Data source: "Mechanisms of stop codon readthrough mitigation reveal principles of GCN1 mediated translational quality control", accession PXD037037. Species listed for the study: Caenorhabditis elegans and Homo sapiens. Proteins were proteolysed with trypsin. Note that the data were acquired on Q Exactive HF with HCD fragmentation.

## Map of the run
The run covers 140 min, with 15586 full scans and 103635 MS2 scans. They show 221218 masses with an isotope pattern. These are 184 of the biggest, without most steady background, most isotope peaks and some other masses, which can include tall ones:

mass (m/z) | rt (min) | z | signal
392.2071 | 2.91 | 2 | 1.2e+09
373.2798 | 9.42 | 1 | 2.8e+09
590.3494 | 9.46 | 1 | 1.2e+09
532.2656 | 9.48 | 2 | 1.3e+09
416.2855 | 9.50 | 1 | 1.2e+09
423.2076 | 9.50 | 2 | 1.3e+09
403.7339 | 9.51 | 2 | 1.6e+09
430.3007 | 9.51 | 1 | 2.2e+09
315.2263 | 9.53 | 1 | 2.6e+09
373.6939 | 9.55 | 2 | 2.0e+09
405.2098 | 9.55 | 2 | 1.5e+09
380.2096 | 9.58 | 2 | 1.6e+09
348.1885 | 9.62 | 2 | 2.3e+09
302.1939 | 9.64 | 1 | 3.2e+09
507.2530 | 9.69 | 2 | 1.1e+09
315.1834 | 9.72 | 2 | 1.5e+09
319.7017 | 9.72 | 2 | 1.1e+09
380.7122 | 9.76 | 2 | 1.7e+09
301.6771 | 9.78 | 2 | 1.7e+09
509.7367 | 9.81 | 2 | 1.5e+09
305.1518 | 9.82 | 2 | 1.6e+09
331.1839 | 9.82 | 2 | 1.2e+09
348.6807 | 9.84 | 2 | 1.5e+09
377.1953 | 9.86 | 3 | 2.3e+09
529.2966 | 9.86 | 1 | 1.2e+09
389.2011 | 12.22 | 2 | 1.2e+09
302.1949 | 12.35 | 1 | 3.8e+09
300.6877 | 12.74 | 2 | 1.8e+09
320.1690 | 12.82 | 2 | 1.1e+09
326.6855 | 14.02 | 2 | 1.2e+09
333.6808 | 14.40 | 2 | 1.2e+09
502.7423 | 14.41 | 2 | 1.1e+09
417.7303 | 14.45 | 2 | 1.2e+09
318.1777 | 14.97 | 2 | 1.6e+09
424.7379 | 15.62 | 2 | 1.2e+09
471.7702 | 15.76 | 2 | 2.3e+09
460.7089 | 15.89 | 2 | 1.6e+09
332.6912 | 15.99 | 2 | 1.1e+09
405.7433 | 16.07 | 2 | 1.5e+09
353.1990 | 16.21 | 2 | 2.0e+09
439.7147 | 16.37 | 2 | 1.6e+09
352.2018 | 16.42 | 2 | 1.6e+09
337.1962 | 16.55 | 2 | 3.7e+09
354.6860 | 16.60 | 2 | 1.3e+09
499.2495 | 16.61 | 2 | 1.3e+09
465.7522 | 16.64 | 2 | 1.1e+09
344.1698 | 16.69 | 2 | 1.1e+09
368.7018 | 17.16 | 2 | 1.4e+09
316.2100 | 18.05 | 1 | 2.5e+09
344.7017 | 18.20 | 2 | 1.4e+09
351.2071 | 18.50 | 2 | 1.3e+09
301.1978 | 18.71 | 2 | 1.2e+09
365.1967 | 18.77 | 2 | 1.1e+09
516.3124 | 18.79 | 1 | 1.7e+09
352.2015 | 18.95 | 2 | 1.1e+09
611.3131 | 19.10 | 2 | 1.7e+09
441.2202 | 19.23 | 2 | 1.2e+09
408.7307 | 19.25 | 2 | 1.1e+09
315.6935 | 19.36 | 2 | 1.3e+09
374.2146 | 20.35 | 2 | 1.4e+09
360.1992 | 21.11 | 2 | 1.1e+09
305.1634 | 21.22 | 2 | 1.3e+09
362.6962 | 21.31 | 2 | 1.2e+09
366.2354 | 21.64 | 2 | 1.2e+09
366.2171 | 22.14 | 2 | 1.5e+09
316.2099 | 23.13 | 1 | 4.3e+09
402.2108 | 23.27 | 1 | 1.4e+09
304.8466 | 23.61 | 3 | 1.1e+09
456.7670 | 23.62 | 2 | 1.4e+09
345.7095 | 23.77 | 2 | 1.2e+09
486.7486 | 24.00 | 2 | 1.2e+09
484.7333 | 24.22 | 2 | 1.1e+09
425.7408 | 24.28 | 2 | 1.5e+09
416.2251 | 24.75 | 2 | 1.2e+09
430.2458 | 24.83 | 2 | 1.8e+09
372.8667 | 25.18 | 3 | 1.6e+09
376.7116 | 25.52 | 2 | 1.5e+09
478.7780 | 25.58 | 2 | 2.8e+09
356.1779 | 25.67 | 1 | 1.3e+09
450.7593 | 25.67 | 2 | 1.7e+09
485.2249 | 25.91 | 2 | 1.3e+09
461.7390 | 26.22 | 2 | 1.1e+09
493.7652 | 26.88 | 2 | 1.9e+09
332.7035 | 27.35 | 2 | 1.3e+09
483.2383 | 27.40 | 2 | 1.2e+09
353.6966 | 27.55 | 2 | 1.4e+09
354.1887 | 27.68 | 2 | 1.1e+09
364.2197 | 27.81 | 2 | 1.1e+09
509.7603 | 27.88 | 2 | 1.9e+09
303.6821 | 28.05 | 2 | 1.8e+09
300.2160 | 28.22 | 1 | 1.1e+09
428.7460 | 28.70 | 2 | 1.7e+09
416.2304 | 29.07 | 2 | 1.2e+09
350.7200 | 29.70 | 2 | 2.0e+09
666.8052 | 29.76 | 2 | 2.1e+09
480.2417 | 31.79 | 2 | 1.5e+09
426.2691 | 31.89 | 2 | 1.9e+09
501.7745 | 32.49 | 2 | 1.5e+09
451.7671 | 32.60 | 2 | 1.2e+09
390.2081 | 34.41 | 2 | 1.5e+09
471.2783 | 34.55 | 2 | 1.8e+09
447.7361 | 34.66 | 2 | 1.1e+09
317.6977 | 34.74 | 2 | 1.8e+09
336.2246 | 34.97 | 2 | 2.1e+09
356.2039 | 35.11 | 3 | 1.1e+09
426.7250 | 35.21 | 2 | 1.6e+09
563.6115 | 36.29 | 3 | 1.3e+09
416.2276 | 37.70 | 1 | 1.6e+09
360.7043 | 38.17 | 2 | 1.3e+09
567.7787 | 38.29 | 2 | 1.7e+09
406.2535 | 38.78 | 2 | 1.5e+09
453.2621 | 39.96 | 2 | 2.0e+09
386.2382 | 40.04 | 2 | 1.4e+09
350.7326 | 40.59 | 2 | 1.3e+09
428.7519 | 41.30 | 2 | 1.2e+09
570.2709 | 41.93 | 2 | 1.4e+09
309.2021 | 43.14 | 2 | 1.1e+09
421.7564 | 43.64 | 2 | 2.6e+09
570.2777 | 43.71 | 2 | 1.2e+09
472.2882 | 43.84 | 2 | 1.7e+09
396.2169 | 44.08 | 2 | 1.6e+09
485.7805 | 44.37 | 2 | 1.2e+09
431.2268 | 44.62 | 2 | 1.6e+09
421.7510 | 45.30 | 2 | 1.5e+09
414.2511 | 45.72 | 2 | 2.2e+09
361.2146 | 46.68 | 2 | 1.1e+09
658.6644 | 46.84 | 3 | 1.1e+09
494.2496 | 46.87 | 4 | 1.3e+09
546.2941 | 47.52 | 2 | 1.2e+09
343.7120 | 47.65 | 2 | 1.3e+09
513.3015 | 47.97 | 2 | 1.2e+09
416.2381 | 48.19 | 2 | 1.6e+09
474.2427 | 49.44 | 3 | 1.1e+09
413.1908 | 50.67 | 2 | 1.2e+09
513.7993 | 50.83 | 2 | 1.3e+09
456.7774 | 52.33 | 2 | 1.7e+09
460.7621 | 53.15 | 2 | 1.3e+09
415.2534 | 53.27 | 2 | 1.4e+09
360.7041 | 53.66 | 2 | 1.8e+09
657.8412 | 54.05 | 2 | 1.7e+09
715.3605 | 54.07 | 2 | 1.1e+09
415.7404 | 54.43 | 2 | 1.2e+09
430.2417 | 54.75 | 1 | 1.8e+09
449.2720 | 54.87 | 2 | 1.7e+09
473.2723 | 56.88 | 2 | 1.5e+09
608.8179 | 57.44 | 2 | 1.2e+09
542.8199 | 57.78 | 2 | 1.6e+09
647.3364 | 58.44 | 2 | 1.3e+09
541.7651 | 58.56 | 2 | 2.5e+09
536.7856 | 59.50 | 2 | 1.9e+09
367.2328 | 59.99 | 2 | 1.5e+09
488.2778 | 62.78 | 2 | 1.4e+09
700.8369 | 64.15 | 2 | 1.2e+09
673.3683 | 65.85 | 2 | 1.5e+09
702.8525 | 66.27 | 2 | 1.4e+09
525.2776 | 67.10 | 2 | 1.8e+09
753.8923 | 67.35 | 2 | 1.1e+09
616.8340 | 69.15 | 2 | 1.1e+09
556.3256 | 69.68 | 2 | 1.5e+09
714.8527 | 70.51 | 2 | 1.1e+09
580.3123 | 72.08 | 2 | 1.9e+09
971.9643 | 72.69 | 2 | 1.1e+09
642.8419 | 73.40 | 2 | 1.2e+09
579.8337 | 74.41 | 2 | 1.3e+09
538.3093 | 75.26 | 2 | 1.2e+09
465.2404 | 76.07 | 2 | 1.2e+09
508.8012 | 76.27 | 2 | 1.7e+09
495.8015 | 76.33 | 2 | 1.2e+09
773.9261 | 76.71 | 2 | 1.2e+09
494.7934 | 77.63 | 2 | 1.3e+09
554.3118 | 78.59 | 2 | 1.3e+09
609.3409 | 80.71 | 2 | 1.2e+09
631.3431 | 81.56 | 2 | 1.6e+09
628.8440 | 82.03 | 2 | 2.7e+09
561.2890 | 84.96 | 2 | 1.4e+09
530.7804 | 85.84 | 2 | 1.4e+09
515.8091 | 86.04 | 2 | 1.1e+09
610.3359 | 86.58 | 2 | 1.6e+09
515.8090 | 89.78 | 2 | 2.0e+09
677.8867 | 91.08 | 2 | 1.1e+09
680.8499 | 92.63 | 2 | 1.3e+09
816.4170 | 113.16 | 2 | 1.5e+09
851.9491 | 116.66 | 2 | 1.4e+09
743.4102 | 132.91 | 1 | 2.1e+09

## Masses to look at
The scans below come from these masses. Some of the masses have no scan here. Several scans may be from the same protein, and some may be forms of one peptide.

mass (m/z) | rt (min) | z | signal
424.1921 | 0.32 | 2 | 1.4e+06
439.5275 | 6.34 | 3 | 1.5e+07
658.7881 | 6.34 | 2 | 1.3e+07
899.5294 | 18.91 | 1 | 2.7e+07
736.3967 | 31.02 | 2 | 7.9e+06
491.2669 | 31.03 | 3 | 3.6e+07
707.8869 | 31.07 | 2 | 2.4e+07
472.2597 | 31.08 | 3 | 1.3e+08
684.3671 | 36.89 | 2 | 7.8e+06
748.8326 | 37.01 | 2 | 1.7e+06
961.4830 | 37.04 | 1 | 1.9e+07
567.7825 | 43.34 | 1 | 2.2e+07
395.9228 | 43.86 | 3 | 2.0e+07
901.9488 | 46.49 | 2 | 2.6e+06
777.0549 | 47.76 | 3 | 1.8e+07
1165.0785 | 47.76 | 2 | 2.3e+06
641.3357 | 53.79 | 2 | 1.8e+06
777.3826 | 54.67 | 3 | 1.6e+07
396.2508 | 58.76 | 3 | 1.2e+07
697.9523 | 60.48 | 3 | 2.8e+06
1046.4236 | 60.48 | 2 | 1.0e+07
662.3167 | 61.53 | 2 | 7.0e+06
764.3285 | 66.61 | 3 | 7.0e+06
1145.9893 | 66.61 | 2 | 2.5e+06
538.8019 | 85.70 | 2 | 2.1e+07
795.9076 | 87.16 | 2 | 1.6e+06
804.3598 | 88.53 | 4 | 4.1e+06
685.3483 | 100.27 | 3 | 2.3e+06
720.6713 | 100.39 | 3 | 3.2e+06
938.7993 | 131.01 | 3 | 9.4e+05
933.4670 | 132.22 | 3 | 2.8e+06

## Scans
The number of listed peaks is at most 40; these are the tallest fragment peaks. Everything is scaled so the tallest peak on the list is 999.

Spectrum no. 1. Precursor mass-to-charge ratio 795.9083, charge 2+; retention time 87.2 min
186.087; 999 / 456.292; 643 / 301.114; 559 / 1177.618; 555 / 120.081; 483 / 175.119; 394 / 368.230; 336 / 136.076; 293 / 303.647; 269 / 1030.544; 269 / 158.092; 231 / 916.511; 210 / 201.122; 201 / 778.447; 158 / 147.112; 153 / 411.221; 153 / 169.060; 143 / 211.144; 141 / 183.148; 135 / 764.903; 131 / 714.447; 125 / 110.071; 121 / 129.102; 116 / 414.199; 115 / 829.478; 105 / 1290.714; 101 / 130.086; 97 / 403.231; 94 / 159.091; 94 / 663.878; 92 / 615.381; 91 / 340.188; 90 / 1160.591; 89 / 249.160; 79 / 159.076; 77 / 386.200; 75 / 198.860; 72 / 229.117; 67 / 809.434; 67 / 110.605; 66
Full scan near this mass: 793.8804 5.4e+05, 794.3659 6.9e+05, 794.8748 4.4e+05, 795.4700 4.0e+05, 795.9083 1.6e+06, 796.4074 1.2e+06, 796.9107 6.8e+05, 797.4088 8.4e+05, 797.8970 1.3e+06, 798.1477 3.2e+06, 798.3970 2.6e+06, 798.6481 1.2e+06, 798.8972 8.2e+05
Possible peptides:
- NADIFNSDVVIVER: 0.99
Matched peaks: 186.087: b2, 301.114: b3, 1177.618: y10, 120.081: imm(F), 175.119: y1, 1030.544: y9, 158.092: a2, 916.511: y8, 201.122: internal-DI-CO, 169.060: b2-NH3, 714.447: y6, 414.199: b4, 829.478: y7, 1290.714: y11, 403.231: y3, 615.381: y5, 1160.591: y10-NH3, 386.200: y3-NH3, 229.117: internal-DI

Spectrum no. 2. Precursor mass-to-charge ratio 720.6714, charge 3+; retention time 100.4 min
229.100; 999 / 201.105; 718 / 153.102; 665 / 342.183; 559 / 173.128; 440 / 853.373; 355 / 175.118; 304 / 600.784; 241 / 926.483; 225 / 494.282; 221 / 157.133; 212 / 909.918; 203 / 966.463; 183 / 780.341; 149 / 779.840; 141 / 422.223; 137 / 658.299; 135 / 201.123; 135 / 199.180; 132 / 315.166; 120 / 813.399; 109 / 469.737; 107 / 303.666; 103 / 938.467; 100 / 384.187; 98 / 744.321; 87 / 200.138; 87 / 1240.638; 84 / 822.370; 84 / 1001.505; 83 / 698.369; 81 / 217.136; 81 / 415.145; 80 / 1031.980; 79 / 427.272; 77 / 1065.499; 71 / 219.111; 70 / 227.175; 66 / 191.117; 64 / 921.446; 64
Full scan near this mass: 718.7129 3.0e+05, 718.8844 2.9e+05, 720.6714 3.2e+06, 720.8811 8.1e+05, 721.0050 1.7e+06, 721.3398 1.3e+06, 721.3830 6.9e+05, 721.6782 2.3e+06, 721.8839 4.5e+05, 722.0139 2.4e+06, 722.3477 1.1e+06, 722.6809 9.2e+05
Possible peptides:
- PMLIFAGDDFDVTEDYRR: 0.99
Matched peaks: 229.100: b2, 201.105: a2, 342.183: b3, 173.128: internal-VT-CO, 853.373: y14++, 175.118: y1, 600.784: y9++, 494.282: y3, 909.918: y15++, 966.463: y16++, 780.341: y13++ iso1, 779.840: y13++, 658.299: y10++, 201.123: internal-VT, 199.180: internal-LI-CO, 469.737: y7++, 938.467: y7, 744.321: y12++, 822.370: y6-NH3, 1031.980: y17++, 219.111: internal-FA, 227.175: internal-LI, 191.117: internal-FA-CO, 921.446: y7-NH3

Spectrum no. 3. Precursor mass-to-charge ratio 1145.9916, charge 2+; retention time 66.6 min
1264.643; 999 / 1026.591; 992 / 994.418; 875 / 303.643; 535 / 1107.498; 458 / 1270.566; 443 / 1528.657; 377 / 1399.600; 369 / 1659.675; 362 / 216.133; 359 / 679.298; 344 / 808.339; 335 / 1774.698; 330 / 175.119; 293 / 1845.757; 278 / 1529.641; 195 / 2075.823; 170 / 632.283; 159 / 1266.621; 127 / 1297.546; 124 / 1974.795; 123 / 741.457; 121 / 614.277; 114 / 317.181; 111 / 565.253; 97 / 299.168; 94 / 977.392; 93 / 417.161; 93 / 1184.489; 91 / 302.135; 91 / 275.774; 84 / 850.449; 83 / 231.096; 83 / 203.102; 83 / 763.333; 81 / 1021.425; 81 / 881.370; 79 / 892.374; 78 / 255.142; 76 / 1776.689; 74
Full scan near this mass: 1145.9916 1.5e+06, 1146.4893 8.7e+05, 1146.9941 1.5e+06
Possible peptides:
- SKTEADMEEYIWENSSSER: 0.99
Matched peaks: 994.418: y8, 1107.498: y9, 1270.566: y10, 1528.657: y12, 1399.600: y11, 1659.675: y13, 216.133: b2, 679.298: y6, 808.339: y7, 1774.698: y14, 175.119: y1, 1845.757: y15, 2075.823: y17, 632.283: b6, 1297.546: b11, 1974.795: y16, 614.277: b6-H2O, 317.181: b3, 565.253: y5, 299.168: b3-H2O, 977.392: y8-NH3, 417.161: internal-TEAD, 1184.489: b10, 302.135: internal-TEA, 231.096: internal-TE, 203.102: internal-TE-CO, 763.333: b7, 1021.425: b9, 892.374: b8

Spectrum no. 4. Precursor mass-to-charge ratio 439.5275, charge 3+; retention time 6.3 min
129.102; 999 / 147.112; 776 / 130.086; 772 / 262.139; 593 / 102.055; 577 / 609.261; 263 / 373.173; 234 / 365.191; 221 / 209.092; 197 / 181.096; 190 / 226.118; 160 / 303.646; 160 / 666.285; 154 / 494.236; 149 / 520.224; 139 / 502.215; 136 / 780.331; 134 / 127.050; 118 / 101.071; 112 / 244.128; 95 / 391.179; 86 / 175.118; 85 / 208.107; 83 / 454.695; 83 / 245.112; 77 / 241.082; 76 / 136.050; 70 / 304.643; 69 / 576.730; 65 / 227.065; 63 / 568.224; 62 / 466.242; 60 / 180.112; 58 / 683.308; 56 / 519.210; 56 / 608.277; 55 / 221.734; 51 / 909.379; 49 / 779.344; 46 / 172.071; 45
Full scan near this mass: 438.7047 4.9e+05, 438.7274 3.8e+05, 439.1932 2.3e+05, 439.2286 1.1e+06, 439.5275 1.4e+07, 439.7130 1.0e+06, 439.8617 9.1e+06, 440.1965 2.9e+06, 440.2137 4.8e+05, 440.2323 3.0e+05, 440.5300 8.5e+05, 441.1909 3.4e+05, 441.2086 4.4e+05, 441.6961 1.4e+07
Possible peptides:
- QPREDGNEEDK: 0.99
Matched peaks: 129.102: y1-H2O, 147.112: y1, 130.086: y1-NH3, 262.139: y2, 102.055: imm(E), 609.261: b5-NH3, 373.173: y3-H2O, 365.191: b3-NH3, 209.092: b2-NH3, 226.118: b2, 666.285: b6-NH3, 494.236: b4-NH3, 520.224: y4, 502.215: y4-H2O, 780.331: b7-NH3, 101.071: a1, 244.128: y2-H2O, 391.179: y3, 208.107: b2-H2O, 454.695: b8-H2O++, 245.112: y2-NH3, 304.643: b5-H2O++, 576.730: b10-H2O++, 683.308: b6, 608.277: b5-H2O, 779.344: b7-H2O, 172.071: internal-GN

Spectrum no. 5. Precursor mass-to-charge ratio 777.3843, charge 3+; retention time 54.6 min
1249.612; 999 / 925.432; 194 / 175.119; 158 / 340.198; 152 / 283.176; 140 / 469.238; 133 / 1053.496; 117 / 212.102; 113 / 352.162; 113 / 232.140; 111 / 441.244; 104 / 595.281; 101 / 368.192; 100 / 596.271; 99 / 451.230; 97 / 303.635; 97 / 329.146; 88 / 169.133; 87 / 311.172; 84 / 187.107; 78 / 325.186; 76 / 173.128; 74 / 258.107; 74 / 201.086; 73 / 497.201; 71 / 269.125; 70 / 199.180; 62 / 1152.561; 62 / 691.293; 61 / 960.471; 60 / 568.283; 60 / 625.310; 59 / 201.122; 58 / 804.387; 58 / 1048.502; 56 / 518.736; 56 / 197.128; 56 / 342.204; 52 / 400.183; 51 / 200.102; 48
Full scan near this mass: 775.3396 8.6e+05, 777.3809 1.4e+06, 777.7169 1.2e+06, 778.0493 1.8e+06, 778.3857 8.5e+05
Possible peptides:
- GAEAANVTGPGGVPVQGSK[Carboxymethyl]YAADR: 0.35
Matched peaks: 1249.612: y11, 925.432: b11, 175.119: y1, 469.238: internal-PVQGS, 1053.496: y9, 212.102: internal-GPG, 595.281: y5, 596.271: b7-NH3, 329.146: b4, 169.133: internal-VP-CO, 311.172: internal-PGGV, 325.186: internal-PVQ, 173.128: internal-VT-CO, 258.107: b3, 201.086: internal-AE, 497.201: b6-NH3, 269.125: internal-GPGG, 1152.561: y10, 625.310: y11++, 201.122: internal-VT, 518.736: y9-NH3++, 197.128: internal-VP, 400.183: b5

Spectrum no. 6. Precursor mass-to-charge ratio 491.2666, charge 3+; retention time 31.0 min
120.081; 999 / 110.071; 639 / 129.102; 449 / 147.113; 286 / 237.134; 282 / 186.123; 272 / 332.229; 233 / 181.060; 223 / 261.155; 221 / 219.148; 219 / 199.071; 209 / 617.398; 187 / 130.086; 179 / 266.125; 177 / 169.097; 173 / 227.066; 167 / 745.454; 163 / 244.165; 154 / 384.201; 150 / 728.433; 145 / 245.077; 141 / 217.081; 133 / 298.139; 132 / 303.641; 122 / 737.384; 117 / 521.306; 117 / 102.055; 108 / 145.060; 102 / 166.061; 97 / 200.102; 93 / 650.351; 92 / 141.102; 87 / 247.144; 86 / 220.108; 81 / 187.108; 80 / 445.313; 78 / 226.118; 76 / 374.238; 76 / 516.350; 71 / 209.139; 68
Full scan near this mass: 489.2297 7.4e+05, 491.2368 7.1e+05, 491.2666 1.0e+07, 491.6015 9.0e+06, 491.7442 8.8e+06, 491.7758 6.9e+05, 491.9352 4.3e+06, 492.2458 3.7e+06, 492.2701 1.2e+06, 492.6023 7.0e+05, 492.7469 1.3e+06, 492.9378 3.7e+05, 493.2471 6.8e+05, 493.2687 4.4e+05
Possible peptides:
- EDVFVHQTAIK[Carbamidomethyl]K: 0.90
Matched peaks: 120.081: imm(F), 110.071: imm(H), 129.102: y1-H2O, 147.113: y1, 237.134: internal-VH, 332.229: y2, 219.148: internal-VF-CO, 617.398: y5, 130.086: y1-NH3, 266.125: internal-HQ, 227.066: b2-H2O, 745.454: y6, 384.201: internal-FVH, 728.433: y6-NH3, 245.077: b2, 217.081: a2, 102.055: a1, 247.144: internal-VF, 445.313: y3, 516.350: y4, 209.139: internal-VH-CO

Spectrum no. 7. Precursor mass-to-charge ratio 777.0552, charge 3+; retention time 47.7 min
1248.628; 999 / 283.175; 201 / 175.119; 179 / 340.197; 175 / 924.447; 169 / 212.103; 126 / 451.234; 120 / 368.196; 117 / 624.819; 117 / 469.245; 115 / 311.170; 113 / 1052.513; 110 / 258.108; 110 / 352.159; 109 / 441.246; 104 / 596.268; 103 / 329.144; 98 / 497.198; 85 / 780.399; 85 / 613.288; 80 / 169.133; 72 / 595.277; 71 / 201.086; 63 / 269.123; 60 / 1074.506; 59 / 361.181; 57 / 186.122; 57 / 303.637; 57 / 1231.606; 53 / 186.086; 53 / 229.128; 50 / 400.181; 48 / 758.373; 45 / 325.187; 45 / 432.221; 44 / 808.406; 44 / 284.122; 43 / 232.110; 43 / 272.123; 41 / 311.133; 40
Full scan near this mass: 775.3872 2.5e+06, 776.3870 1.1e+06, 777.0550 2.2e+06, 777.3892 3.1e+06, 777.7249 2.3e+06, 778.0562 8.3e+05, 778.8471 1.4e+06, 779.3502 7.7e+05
Possible peptides:
- GAEAANVTGPGGVPVQGSK[Carbamidomethyl]YAADR: 0.75
Matched peaks: 1248.628: y11, 175.119: y1, 924.447: y8, 212.103: internal-GPG, 624.819: y11++, 311.170: internal-PGGV, 1052.513: y9, 258.108: b3, 596.268: b7-NH3, 329.144: b4, 497.198: b6-NH3, 780.399: y6, 613.288: b7, 595.277: y5, 201.086: internal-AE, 269.123: internal-GPGG, 361.181: y3, 1231.606: y11-NH3, 186.086: internal-AN, 400.181: b5, 325.187: internal-PVQ, 432.221: y4, 808.406: y16++, 272.123: internal-AEA, 311.133: b4-H2O

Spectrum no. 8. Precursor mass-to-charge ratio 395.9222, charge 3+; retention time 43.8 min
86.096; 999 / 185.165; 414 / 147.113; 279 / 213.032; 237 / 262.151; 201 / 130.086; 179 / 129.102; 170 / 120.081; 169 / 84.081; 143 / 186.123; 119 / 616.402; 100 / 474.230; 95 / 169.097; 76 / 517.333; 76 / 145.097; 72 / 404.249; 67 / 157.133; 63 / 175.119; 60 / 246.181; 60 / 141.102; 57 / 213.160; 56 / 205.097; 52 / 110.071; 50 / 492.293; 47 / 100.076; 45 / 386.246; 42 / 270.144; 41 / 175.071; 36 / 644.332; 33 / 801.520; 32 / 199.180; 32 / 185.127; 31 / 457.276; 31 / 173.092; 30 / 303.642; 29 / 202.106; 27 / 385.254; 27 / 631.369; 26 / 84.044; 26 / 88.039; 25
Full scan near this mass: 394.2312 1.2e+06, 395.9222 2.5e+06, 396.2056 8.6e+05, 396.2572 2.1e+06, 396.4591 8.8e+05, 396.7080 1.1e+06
Possible peptides:
- VIATK[Carbamidomethyl]VLGTVK: 0.45
- VLATK[Carbamidomethyl]VLGTVK: 0.45
These differ only by I and L, which have the same mass.
Matched peaks, assuming the first: 86.096: imm(L/I), 185.165: a2, 147.113: y1, 130.086: y1-NH3, 129.102: y1-H2O, 84.081: imm(K-NH3), 616.402: y6, 517.333: y5, 145.097: internal-AT-CO, 404.249: y4, 157.133: internal-IA-CO, 246.181: y2, 213.160: b2, 801.520: y7, 185.127: internal-IA, 457.276: internal-ATK[Carbamidomethyl]V, 173.092: internal-AT

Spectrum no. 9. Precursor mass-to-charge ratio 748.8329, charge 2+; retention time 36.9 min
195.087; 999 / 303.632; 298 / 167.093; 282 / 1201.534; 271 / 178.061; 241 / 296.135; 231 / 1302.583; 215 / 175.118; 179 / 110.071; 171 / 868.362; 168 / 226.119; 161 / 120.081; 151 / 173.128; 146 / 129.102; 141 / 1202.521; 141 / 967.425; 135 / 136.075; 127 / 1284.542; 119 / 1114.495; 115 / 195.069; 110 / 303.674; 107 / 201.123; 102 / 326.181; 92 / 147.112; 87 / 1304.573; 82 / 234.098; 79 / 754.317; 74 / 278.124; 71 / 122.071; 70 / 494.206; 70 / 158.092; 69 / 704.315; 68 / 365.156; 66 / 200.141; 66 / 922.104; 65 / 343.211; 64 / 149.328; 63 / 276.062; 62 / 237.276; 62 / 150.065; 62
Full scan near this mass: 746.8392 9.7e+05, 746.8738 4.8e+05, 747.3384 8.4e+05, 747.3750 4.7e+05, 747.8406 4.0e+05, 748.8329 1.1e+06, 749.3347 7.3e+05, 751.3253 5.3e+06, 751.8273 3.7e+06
Possible peptides:
- GHTSFVN[Deamidated]SC[Carbamidomethyl]YPAR: 0.35
Matched peaks: 195.087: b2, 167.093: a2, 1201.534: y10, 296.135: b3, 1302.583: y11, 175.118: y1, 110.071: imm(H), 868.362: y7, 120.081: imm(F), 967.425: y8, 136.075: imm(Y), 1114.495: y9, 326.181: y3-NH3, 278.124: b3-H2O, 158.092: y1-NH3, 365.156: b4-H2O, 343.211: y3

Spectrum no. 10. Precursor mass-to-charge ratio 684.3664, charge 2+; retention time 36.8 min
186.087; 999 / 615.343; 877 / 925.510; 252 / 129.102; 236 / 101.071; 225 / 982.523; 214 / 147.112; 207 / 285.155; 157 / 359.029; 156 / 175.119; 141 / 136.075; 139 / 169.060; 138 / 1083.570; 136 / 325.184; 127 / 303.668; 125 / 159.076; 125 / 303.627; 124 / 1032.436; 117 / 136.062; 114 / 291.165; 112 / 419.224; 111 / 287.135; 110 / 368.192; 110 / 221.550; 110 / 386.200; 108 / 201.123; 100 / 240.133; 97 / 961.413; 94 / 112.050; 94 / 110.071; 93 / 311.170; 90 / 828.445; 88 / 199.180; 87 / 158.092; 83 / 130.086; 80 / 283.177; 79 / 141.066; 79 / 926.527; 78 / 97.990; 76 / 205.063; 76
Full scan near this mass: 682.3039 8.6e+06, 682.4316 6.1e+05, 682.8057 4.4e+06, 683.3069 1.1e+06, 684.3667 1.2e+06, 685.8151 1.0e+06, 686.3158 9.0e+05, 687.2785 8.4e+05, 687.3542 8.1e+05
Possible peptides:
- ANVTGPGGVPVQGSK: 0.99
Matched peaks: 186.087: b2, 615.343: y6, 925.510: y10, 129.102: y1-H2O, 101.071: imm(Q), 982.523: y11, 147.112: y1, 285.155: b3, 169.060: b2-NH3, 1083.570: y12, 325.184: internal-PVQ, 159.076: internal-TG, 291.165: y3, 419.224: y4, 368.192: b4-H2O, 386.200: b4, 201.123: internal-VT, 311.170: internal-PGGV, 828.445: y9, 158.092: a2, 130.086: y1-NH3, 141.066: internal-TG-H2O

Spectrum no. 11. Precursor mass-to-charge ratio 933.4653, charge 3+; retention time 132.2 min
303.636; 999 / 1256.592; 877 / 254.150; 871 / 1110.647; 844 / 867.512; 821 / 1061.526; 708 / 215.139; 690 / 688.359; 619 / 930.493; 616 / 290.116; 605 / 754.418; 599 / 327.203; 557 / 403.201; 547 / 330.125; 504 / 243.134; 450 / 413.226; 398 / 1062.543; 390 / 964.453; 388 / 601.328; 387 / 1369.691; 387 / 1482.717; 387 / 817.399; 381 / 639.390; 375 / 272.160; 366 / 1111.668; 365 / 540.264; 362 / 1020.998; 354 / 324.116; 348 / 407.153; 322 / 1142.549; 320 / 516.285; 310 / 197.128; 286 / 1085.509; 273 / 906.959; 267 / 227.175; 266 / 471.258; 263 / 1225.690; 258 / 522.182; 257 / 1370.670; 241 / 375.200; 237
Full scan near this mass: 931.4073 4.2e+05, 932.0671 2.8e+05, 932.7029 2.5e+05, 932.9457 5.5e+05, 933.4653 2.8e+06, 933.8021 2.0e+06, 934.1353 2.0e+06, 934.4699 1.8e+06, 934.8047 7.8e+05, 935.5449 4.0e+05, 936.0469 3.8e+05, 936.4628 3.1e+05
Possible peptides:
- ITGMLLEIDNSELLYM[Dioxidation]LESPESLR: 0.45
Matched peaks: 1256.592: y10, 254.150: b3-H2O, 215.139: b2, 688.359: y6, 930.493: y8, 290.116: internal-TGM, 403.201: b4, 964.453: y16++, 601.328: y5, 1369.691: y11, 817.399: y7, 272.160: b3, 1020.998: y17++, 516.285: b5, 197.128: b2-H2O, 1085.509: y18++

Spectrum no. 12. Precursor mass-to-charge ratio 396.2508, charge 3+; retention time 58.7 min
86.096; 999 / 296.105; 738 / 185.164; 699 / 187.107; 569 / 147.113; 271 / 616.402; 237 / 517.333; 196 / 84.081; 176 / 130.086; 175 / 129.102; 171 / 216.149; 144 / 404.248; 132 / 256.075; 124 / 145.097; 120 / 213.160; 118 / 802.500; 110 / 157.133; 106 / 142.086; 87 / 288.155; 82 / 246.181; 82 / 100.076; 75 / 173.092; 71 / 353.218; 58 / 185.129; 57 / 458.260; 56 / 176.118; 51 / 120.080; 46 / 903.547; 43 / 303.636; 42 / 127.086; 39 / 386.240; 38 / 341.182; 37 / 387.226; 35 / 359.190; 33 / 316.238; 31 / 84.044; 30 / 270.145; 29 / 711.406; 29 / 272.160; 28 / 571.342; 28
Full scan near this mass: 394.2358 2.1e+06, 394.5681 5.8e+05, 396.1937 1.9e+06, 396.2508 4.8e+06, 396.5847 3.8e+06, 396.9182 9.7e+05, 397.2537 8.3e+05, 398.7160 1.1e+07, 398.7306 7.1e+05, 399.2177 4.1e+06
Possible peptides:
- VIATK[Carboxymethyl]VLGTVK: 0.35
- VLATK[Carboxymethyl]VLGTVK: 0.35
These differ only by I and L, which have the same mass.
Matched peaks, assuming the first: 86.096: imm(L/I), 185.164: a2, 147.113: y1, 616.402: y6, 517.333: y5, 84.081: imm(K-NH3), 130.086: y1-NH3, 129.102: y1-H2O, 404.248: y4, 145.097: internal-AT-CO, 213.160: b2, 802.500: y7, 157.133: internal-IA-CO, 288.155: internal-TK[Carboxymethyl], 246.181: y2, 173.092: internal-AT, 185.129: internal-IA, 458.260: internal-ATK[Carboxymethyl]V, 903.547: y8, 386.240: y4-H2O, 341.182: internal-ATK[Carboxymethyl]-H2O, 387.226: y4-NH3, 359.190: internal-ATK[Carboxymethyl], 270.145: internal-TK[Carboxymethyl]-H2O, 272.160: internal-LGT, 571.342: b5

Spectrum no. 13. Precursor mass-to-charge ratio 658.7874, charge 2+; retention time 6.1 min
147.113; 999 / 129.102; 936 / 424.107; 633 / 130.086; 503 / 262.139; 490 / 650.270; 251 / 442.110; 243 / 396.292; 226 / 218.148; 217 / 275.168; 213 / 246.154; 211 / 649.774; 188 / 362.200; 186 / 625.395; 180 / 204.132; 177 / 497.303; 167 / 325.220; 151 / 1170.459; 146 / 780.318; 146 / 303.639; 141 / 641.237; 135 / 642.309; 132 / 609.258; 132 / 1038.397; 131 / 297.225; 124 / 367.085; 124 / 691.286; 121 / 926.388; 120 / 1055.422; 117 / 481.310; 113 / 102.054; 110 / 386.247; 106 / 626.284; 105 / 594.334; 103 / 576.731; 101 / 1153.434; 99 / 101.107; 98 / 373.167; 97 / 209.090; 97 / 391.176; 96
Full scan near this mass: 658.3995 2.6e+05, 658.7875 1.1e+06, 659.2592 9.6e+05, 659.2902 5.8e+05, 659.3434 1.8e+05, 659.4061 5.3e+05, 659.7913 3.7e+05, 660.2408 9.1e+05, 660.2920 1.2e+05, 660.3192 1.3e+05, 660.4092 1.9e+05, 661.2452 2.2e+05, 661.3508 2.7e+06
Same neutral mass as scan 4, at another charge and at about the same time. The peaks in common include scan 4's y1, y2 and y3.
Possible peptides:
- QPREDGNEEDK: 0.90
Matched peaks: 147.113: y1, 129.102: y1-H2O, 130.086: y1-NH3, 262.139: y2, 650.270: precursor-NH3++, 649.774: precursor-H2O++, 1170.459: b10, 780.318: b7-NH3, 609.258: b5-NH3, 1038.397: b9-NH3, 691.286: y6, 926.388: b8, 1055.422: b9, 102.054: imm(E), 626.284: b5, 576.731: b10-H2O++, 1153.434: b10-NH3, 101.107: imm(K), 373.167: y3-H2O, 209.090: b2-NH3, 391.176: y3

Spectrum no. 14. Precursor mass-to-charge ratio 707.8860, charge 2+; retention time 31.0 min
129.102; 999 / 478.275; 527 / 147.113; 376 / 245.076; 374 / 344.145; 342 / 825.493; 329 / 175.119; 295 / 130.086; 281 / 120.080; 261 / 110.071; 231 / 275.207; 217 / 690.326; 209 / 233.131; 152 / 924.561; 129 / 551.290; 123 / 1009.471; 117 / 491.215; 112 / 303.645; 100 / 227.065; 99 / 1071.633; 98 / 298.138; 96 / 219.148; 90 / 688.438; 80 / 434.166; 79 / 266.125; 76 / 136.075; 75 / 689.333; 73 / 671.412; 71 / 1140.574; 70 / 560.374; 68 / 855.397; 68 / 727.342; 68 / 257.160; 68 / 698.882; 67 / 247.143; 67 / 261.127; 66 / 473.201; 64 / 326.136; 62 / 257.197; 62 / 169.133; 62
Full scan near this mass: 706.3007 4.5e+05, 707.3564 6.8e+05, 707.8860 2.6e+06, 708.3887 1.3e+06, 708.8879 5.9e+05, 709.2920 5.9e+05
Relative to scan 6, this peptide measures about 57.02 Da lighter. Recurring here: scan 6's b2 and y1. Moved by the same mass: that scan's y2 to 275.207, y5 to 560.374, y6 to 688.438.
Possible peptides:
- EDVFVHQTAIKK: 0.99
Matched peaks: 129.102: y1-H2O, 147.113: y1, 245.076: b2, 344.145: b3, 825.493: y7, 130.086: y1-NH3, 120.080: imm(F), 110.071: imm(H), 275.207: y2, 924.561: y8, 1009.471: b9-H2O, 491.215: b4, 227.065: b2-H2O, 1071.633: y9, 219.148: internal-VF-CO, 688.438: y6, 266.125: internal-HQ, 671.412: y6-NH3, 1140.574: b10, 560.374: y5, 855.397: b7, 727.342: b6, 698.882: precursor-H2O++, 247.143: internal-VF, 473.201: b4-H2O, 326.136: b3-H2O, 257.197: y2-H2O

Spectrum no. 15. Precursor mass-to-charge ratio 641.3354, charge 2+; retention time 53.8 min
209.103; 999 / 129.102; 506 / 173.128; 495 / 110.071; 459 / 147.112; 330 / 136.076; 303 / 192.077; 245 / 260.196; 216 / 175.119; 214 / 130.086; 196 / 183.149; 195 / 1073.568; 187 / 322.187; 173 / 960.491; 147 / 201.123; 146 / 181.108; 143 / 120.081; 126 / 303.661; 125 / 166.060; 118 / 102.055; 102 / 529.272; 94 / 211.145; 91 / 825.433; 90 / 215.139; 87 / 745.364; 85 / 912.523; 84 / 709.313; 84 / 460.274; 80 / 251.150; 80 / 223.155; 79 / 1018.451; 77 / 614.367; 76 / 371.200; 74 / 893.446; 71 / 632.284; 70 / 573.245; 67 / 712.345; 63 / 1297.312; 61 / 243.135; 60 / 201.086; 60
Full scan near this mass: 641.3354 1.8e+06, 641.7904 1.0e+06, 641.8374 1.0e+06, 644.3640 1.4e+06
Possible peptides:
- AHLEEEIAELK: 0.99
Matched peaks: 209.103: b2, 129.102: y1-H2O, 110.071: imm(H), 147.112: y1, 260.196: y2, 130.086: y1-NH3, 1073.568: y9, 322.187: b3, 960.491: y8, 181.108: a2, 102.055: imm(E), 215.139: internal-LE-CO, 709.313: b6, 460.274: y4, 251.150: internal-HL, 223.155: internal-HL-CO, 243.135: internal-LE, 201.086: internal-AE

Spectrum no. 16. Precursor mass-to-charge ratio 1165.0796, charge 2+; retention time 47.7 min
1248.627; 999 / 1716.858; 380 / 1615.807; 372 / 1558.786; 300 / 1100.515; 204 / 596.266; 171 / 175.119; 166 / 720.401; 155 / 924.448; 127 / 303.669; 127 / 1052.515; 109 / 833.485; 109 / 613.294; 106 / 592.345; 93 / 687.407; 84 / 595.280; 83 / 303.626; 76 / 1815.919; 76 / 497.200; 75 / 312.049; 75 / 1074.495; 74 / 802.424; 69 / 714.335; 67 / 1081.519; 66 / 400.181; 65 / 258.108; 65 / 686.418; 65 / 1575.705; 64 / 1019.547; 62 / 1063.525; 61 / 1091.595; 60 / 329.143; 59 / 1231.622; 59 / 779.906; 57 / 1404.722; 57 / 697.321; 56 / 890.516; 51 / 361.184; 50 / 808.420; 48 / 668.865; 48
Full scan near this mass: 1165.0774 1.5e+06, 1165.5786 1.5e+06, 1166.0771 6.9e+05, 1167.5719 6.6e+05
Possible peptides:
- GAEAANVTGPGGVPVQGSK[Carbamidomethyl]YAADR: 0.70
Matched peaks: 1248.627: y11, 1716.858: y17, 1615.807: y16, 1558.786: y15, 596.266: b7-NH3, 175.119: y1, 924.448: y8, 1052.515: y9, 613.294: b7, 595.280: y5, 1815.919: y18, 497.200: b6-NH3, 714.335: b8, 1081.519: b13, 400.181: b5, 258.108: b3, 1063.525: b13-H2O, 329.143: b4, 1231.622: y11-NH3, 779.906: y15++, 1404.722: y13, 697.321: b8-NH3, 361.184: y3, 808.420: y16++

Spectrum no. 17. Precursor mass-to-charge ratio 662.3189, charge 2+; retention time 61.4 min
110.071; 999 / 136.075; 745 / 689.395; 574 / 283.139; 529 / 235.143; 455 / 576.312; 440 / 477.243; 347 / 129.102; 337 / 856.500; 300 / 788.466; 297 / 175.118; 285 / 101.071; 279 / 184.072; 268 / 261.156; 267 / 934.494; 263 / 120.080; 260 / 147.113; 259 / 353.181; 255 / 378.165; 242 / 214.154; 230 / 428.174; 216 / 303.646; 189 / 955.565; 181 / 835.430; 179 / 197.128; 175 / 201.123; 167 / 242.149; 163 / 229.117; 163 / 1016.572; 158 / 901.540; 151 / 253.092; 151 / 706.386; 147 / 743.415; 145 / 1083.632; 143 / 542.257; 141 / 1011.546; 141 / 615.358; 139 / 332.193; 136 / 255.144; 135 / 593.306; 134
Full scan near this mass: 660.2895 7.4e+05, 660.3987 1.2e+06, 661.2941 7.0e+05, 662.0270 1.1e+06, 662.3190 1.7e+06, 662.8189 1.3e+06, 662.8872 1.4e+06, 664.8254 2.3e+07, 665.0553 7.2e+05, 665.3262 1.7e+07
Possible peptides: no confident match

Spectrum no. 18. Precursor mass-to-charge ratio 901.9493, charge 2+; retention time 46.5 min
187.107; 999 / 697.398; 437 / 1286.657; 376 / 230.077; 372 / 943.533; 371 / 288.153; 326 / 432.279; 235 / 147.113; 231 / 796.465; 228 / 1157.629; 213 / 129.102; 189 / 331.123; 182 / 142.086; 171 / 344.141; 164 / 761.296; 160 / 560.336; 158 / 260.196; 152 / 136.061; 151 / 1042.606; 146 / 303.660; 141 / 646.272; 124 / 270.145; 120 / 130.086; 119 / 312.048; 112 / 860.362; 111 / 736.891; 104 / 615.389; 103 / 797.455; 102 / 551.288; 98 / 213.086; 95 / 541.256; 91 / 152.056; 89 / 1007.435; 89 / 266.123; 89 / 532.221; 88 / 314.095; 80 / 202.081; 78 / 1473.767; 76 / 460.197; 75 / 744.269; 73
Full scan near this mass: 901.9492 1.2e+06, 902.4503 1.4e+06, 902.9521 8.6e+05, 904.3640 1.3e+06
Possible peptides:
- NDTK[Carboxymethyl]EDVFVHQTAIK: 0.75
Matched peaks: 697.398: y6, 230.077: b2, 943.533: y8, 288.153: internal-TK[Carboxymethyl], 432.279: y4, 147.113: y1, 796.465: y7, 1157.629: y10, 129.102: y1-H2O, 331.123: b3, 761.296: b6, 560.336: y5, 260.196: y2, 1042.606: y9, 646.272: b5, 270.145: internal-TK[Carboxymethyl]-H2O, 130.086: y1-NH3, 860.362: b7, 736.891: y12++, 1007.435: b8, 266.123: internal-HQ, 532.221: internal-DTK[Carboxymethyl]E, 314.095: b3-NH3, 202.081: a2, 744.269: b6-NH3

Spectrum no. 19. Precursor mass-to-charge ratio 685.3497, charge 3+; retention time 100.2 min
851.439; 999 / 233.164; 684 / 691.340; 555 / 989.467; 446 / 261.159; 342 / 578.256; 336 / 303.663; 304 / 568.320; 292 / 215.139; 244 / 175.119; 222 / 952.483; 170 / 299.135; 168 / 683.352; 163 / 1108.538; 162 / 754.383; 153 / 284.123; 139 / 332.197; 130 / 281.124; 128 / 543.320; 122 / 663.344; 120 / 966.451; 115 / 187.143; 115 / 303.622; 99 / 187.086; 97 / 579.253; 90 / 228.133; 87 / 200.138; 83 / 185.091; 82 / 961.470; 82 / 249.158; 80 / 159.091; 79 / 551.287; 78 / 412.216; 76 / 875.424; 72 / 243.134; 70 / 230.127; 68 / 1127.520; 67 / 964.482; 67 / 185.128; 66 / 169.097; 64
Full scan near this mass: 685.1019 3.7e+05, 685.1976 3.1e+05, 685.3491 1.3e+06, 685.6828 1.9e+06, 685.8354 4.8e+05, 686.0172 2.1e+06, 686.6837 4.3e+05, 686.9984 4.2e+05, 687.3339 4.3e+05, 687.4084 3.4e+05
Possible peptides:
- REYEIPSNLTPADVFFR: 0.99
Matched peaks: 851.439: y7, 691.340: b5, 989.467: b8, 578.256: b4, 568.320: y4, 215.139: internal-LT, 175.119: y1, 952.483: y8, 299.135: internal-PSN, 683.352: y5, 754.383: y6, 284.123: internal-PAD, 281.124: internal-PSN-H2O, 663.344: a5, 187.143: internal-LT-CO, 228.133: internal-NL, 200.138: internal-NL-CO, 185.091: internal-PS, 961.470: a8, 412.216: internal-IPSN, 875.424: b7, 243.134: internal-EI, 169.097: internal-PA

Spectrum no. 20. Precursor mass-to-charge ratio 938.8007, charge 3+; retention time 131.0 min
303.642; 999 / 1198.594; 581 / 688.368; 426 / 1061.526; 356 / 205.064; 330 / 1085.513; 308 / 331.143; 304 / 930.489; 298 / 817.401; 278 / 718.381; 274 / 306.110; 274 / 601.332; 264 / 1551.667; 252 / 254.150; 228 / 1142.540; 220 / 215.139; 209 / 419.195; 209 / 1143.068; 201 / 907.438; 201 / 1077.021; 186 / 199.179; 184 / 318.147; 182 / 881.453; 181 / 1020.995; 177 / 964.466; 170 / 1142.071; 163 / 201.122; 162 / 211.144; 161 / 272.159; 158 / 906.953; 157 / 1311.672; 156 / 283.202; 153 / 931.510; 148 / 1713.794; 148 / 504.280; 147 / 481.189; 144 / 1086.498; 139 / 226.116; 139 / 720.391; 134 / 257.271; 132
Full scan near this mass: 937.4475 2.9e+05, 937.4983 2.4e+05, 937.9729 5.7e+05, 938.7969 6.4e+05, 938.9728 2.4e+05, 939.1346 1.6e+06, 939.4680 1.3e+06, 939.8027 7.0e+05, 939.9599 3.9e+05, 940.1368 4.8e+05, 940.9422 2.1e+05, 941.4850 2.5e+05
Possible peptides: not identified

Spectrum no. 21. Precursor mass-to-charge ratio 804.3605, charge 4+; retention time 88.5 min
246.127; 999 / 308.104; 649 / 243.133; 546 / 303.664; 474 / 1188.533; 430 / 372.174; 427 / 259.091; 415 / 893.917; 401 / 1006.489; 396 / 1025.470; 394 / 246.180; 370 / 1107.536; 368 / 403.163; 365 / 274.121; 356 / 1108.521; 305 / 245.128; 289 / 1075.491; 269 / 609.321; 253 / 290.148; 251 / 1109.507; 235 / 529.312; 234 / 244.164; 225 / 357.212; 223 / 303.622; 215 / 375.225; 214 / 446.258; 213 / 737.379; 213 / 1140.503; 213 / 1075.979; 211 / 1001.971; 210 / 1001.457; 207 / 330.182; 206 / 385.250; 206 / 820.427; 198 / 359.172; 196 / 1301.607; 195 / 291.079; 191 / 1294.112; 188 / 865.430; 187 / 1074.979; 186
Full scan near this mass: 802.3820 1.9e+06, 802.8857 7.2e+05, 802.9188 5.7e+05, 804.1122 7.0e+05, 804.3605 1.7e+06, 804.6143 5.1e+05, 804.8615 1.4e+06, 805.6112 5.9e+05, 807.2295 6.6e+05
Possible peptides:
- AAFC[Carbamidomethyl]LEELMM[Oxidation]TNPHNHLYC[Carbamidomethyl]QQYAEVK isolated at M+1: 0.85
- AAFC[Carbamidomethyl]LEELM[Oxidation]MTNPHNHLYC[Carbamidomethyl]QQYAEVK isolated at M+1: 0.10
The fragments leave the site open.
Matched peaks, assuming the first: 1188.533: y9, 372.174: internal-LEE, 893.917: y14++, 1025.470: y8, 246.180: y2, 403.163: internal-C[Carbamidomethyl]LE, 609.321: y5, 290.148: b3, 357.212: y3-H2O, 375.225: y3, 446.258: y4, 737.379: y6, 1140.503: y18++, 1001.457: y16++, 1301.607: y10, 865.430: y7, 1074.979: y17++

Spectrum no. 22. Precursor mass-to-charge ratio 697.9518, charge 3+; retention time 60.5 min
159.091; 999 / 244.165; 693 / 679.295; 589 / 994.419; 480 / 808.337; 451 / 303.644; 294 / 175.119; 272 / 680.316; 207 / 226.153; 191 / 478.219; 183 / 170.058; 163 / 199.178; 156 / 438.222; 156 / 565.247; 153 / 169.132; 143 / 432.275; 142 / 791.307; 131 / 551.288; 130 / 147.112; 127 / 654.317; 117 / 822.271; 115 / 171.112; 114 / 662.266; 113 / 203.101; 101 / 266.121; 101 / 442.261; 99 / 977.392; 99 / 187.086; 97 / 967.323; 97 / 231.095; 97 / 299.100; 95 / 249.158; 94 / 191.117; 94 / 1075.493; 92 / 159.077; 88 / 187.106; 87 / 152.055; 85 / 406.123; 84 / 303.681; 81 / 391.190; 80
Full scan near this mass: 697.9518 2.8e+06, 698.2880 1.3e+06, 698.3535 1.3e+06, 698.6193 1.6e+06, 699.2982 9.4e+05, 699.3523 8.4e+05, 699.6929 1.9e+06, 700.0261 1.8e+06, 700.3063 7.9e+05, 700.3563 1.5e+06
Relative to scan 3, the neutral mass is about 199.14 Da lighter. The peaks in common include scan 3's y1, y5, y6, y7 and y8. Moved by the same mass: that scan's b9 to 822.271 (b7 here).
Possible peptides:
- TEADM[Oxidation]EEYIWENSSSER: 0.99
Matched peaks: 159.091: imm(W), 679.295: y6, 994.419: y8, 808.337: y7, 175.119: y1, 478.219: y4, 565.247: y5, 791.307: y7-NH3, 822.271: b7, 662.266: y6-NH3, 203.101: a2, 977.392: y8-NH3, 967.323: b8-H2O, 231.095: b2, 406.123: internal-M[Oxidation]EE, 391.190: y3

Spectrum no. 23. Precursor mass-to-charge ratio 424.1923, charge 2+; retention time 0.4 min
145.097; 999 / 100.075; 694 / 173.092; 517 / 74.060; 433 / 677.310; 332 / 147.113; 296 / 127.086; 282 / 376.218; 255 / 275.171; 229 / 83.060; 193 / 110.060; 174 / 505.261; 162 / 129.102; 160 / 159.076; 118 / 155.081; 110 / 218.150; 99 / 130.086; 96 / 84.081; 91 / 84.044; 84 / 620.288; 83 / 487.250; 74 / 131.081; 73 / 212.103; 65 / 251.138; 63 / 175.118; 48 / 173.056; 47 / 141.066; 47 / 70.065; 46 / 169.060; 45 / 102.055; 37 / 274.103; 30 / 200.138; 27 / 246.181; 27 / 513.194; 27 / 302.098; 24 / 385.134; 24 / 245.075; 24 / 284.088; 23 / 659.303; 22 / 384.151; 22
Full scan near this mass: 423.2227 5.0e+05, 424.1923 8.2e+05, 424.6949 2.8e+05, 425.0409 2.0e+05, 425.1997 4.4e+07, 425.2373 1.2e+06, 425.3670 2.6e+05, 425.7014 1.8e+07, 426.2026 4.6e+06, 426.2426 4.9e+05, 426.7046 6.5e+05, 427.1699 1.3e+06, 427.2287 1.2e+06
Possible peptides:
- [Gln->pyro-Glu]-QTDTGSQK: 0.65
Matched peaks: 74.060: imm(T), 147.113: y1, 275.171: y2, 129.102: y1-H2O, 130.086: y1-NH3, 84.081: imm(K-NH3), 84.044: a1

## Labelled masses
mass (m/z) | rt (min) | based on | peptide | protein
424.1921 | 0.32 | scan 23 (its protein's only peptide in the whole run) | [Gln->pyro-Glu]-QTDTGSQK (uncertain) | CCSAP, if the peptide is right (rests on one peptide)
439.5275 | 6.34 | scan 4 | QPREDGNEEDK | YBX1
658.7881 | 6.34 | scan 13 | QPREDGNEEDK | YBX1
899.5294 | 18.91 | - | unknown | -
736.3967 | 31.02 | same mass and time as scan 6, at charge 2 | EDVFVHQTAIK[Carbamidomethyl]K | YBX1 (or a close relative)
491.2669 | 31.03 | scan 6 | EDVFVHQTAIK[Carbamidomethyl]K | YBX1 (or a close relative)
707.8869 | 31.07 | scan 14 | EDVFVHQTAIKK | YBX1 (or a close relative)
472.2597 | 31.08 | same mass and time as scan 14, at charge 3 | EDVFVHQTAIKK | YBX1 (or a close relative)
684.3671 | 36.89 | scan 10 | ANVTGPGGVPVQGSK | YBX1
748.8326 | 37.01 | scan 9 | GHTSFVN[Deamidated]SC[Carbamidomethyl]YPAR (only a guess) | SNRNP40, if the peptide is right
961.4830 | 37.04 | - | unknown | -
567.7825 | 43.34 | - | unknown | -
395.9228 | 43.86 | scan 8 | VIATK[Carbamidomethyl]VLGTVK (I or L uncertain) | YBX1 (or a close relative)
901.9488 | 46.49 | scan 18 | NDTK[Carboxymethyl]EDVFVHQTAIK (uncertain) | YBX1 (or a close relative), if the peptide is right
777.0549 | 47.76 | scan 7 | GAEAANVTGPGGVPVQGSK[Carbamidomethyl]YAADR (uncertain) | YBX1, if the peptide is right
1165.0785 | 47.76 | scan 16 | GAEAANVTGPGGVPVQGSK[Carbamidomethyl]YAADR (uncertain) | YBX1, if the peptide is right
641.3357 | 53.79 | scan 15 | AHLEEEIAELK | CEP128
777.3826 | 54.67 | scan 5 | GAEAANVTGPGGVPVQGSK[Carboxymethyl]YAADR (only a guess) | YBX1, if the peptide is right
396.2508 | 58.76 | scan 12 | VIATK[Carboxymethyl]VLGTVK (only a guess) | YBX1 (or a close relative), if the peptide is right
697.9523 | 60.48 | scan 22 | TEADM[Oxidation]EEYIWENSSSER | MRPS35
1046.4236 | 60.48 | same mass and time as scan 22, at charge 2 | TEADM[Oxidation]EEYIWENSSSER | MRPS35
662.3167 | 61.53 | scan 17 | unknown | -
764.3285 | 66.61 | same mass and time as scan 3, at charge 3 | SKTEADMEEYIWENSSSER | MRPS35
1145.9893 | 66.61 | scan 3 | SKTEADMEEYIWENSSSER | MRPS35
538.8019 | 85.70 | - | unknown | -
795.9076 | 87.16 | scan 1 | NADIFNSDVVIVER | CHAF1A
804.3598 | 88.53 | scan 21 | AAFC[Carbamidomethyl]LEELMM[Oxidation]TNPHNHLYC[Carbamidomethyl]QQYAEVK isolated at M+1 (site uncertain) | EMC2
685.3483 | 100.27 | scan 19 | REYEIPSNLTPADVFFR | NUP133
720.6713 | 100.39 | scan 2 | PMLIFAGDDFDVTEDYRR | RPF2
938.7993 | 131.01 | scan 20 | unknown | -
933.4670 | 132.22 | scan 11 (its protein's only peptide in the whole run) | ITGMLLEIDNSELLYM[Dioxidation]LESPESLR (only a guess) | PABPC3, if the peptide is right (rests on one peptide)

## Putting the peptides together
- Scans 3 and 22: 2 peptides of Small ribosomal subunit protein mS35 (MRPS35, P82673, Homo sapiens). These scans cover residues 242-260 of its 323 residues.
- Scans 4, 6, 8, 10, 13 and 14: 4 peptides of Y-box-binding protein 1 (YBX1, P67809, Homo sapiens). These scans cover residues 54-64, 82-93, 123-137 and 254-264 of its 324 residues. 2 of the peptides could also come from a close relative. Scans 5, 7, 12, 16 and 18 may belong here too.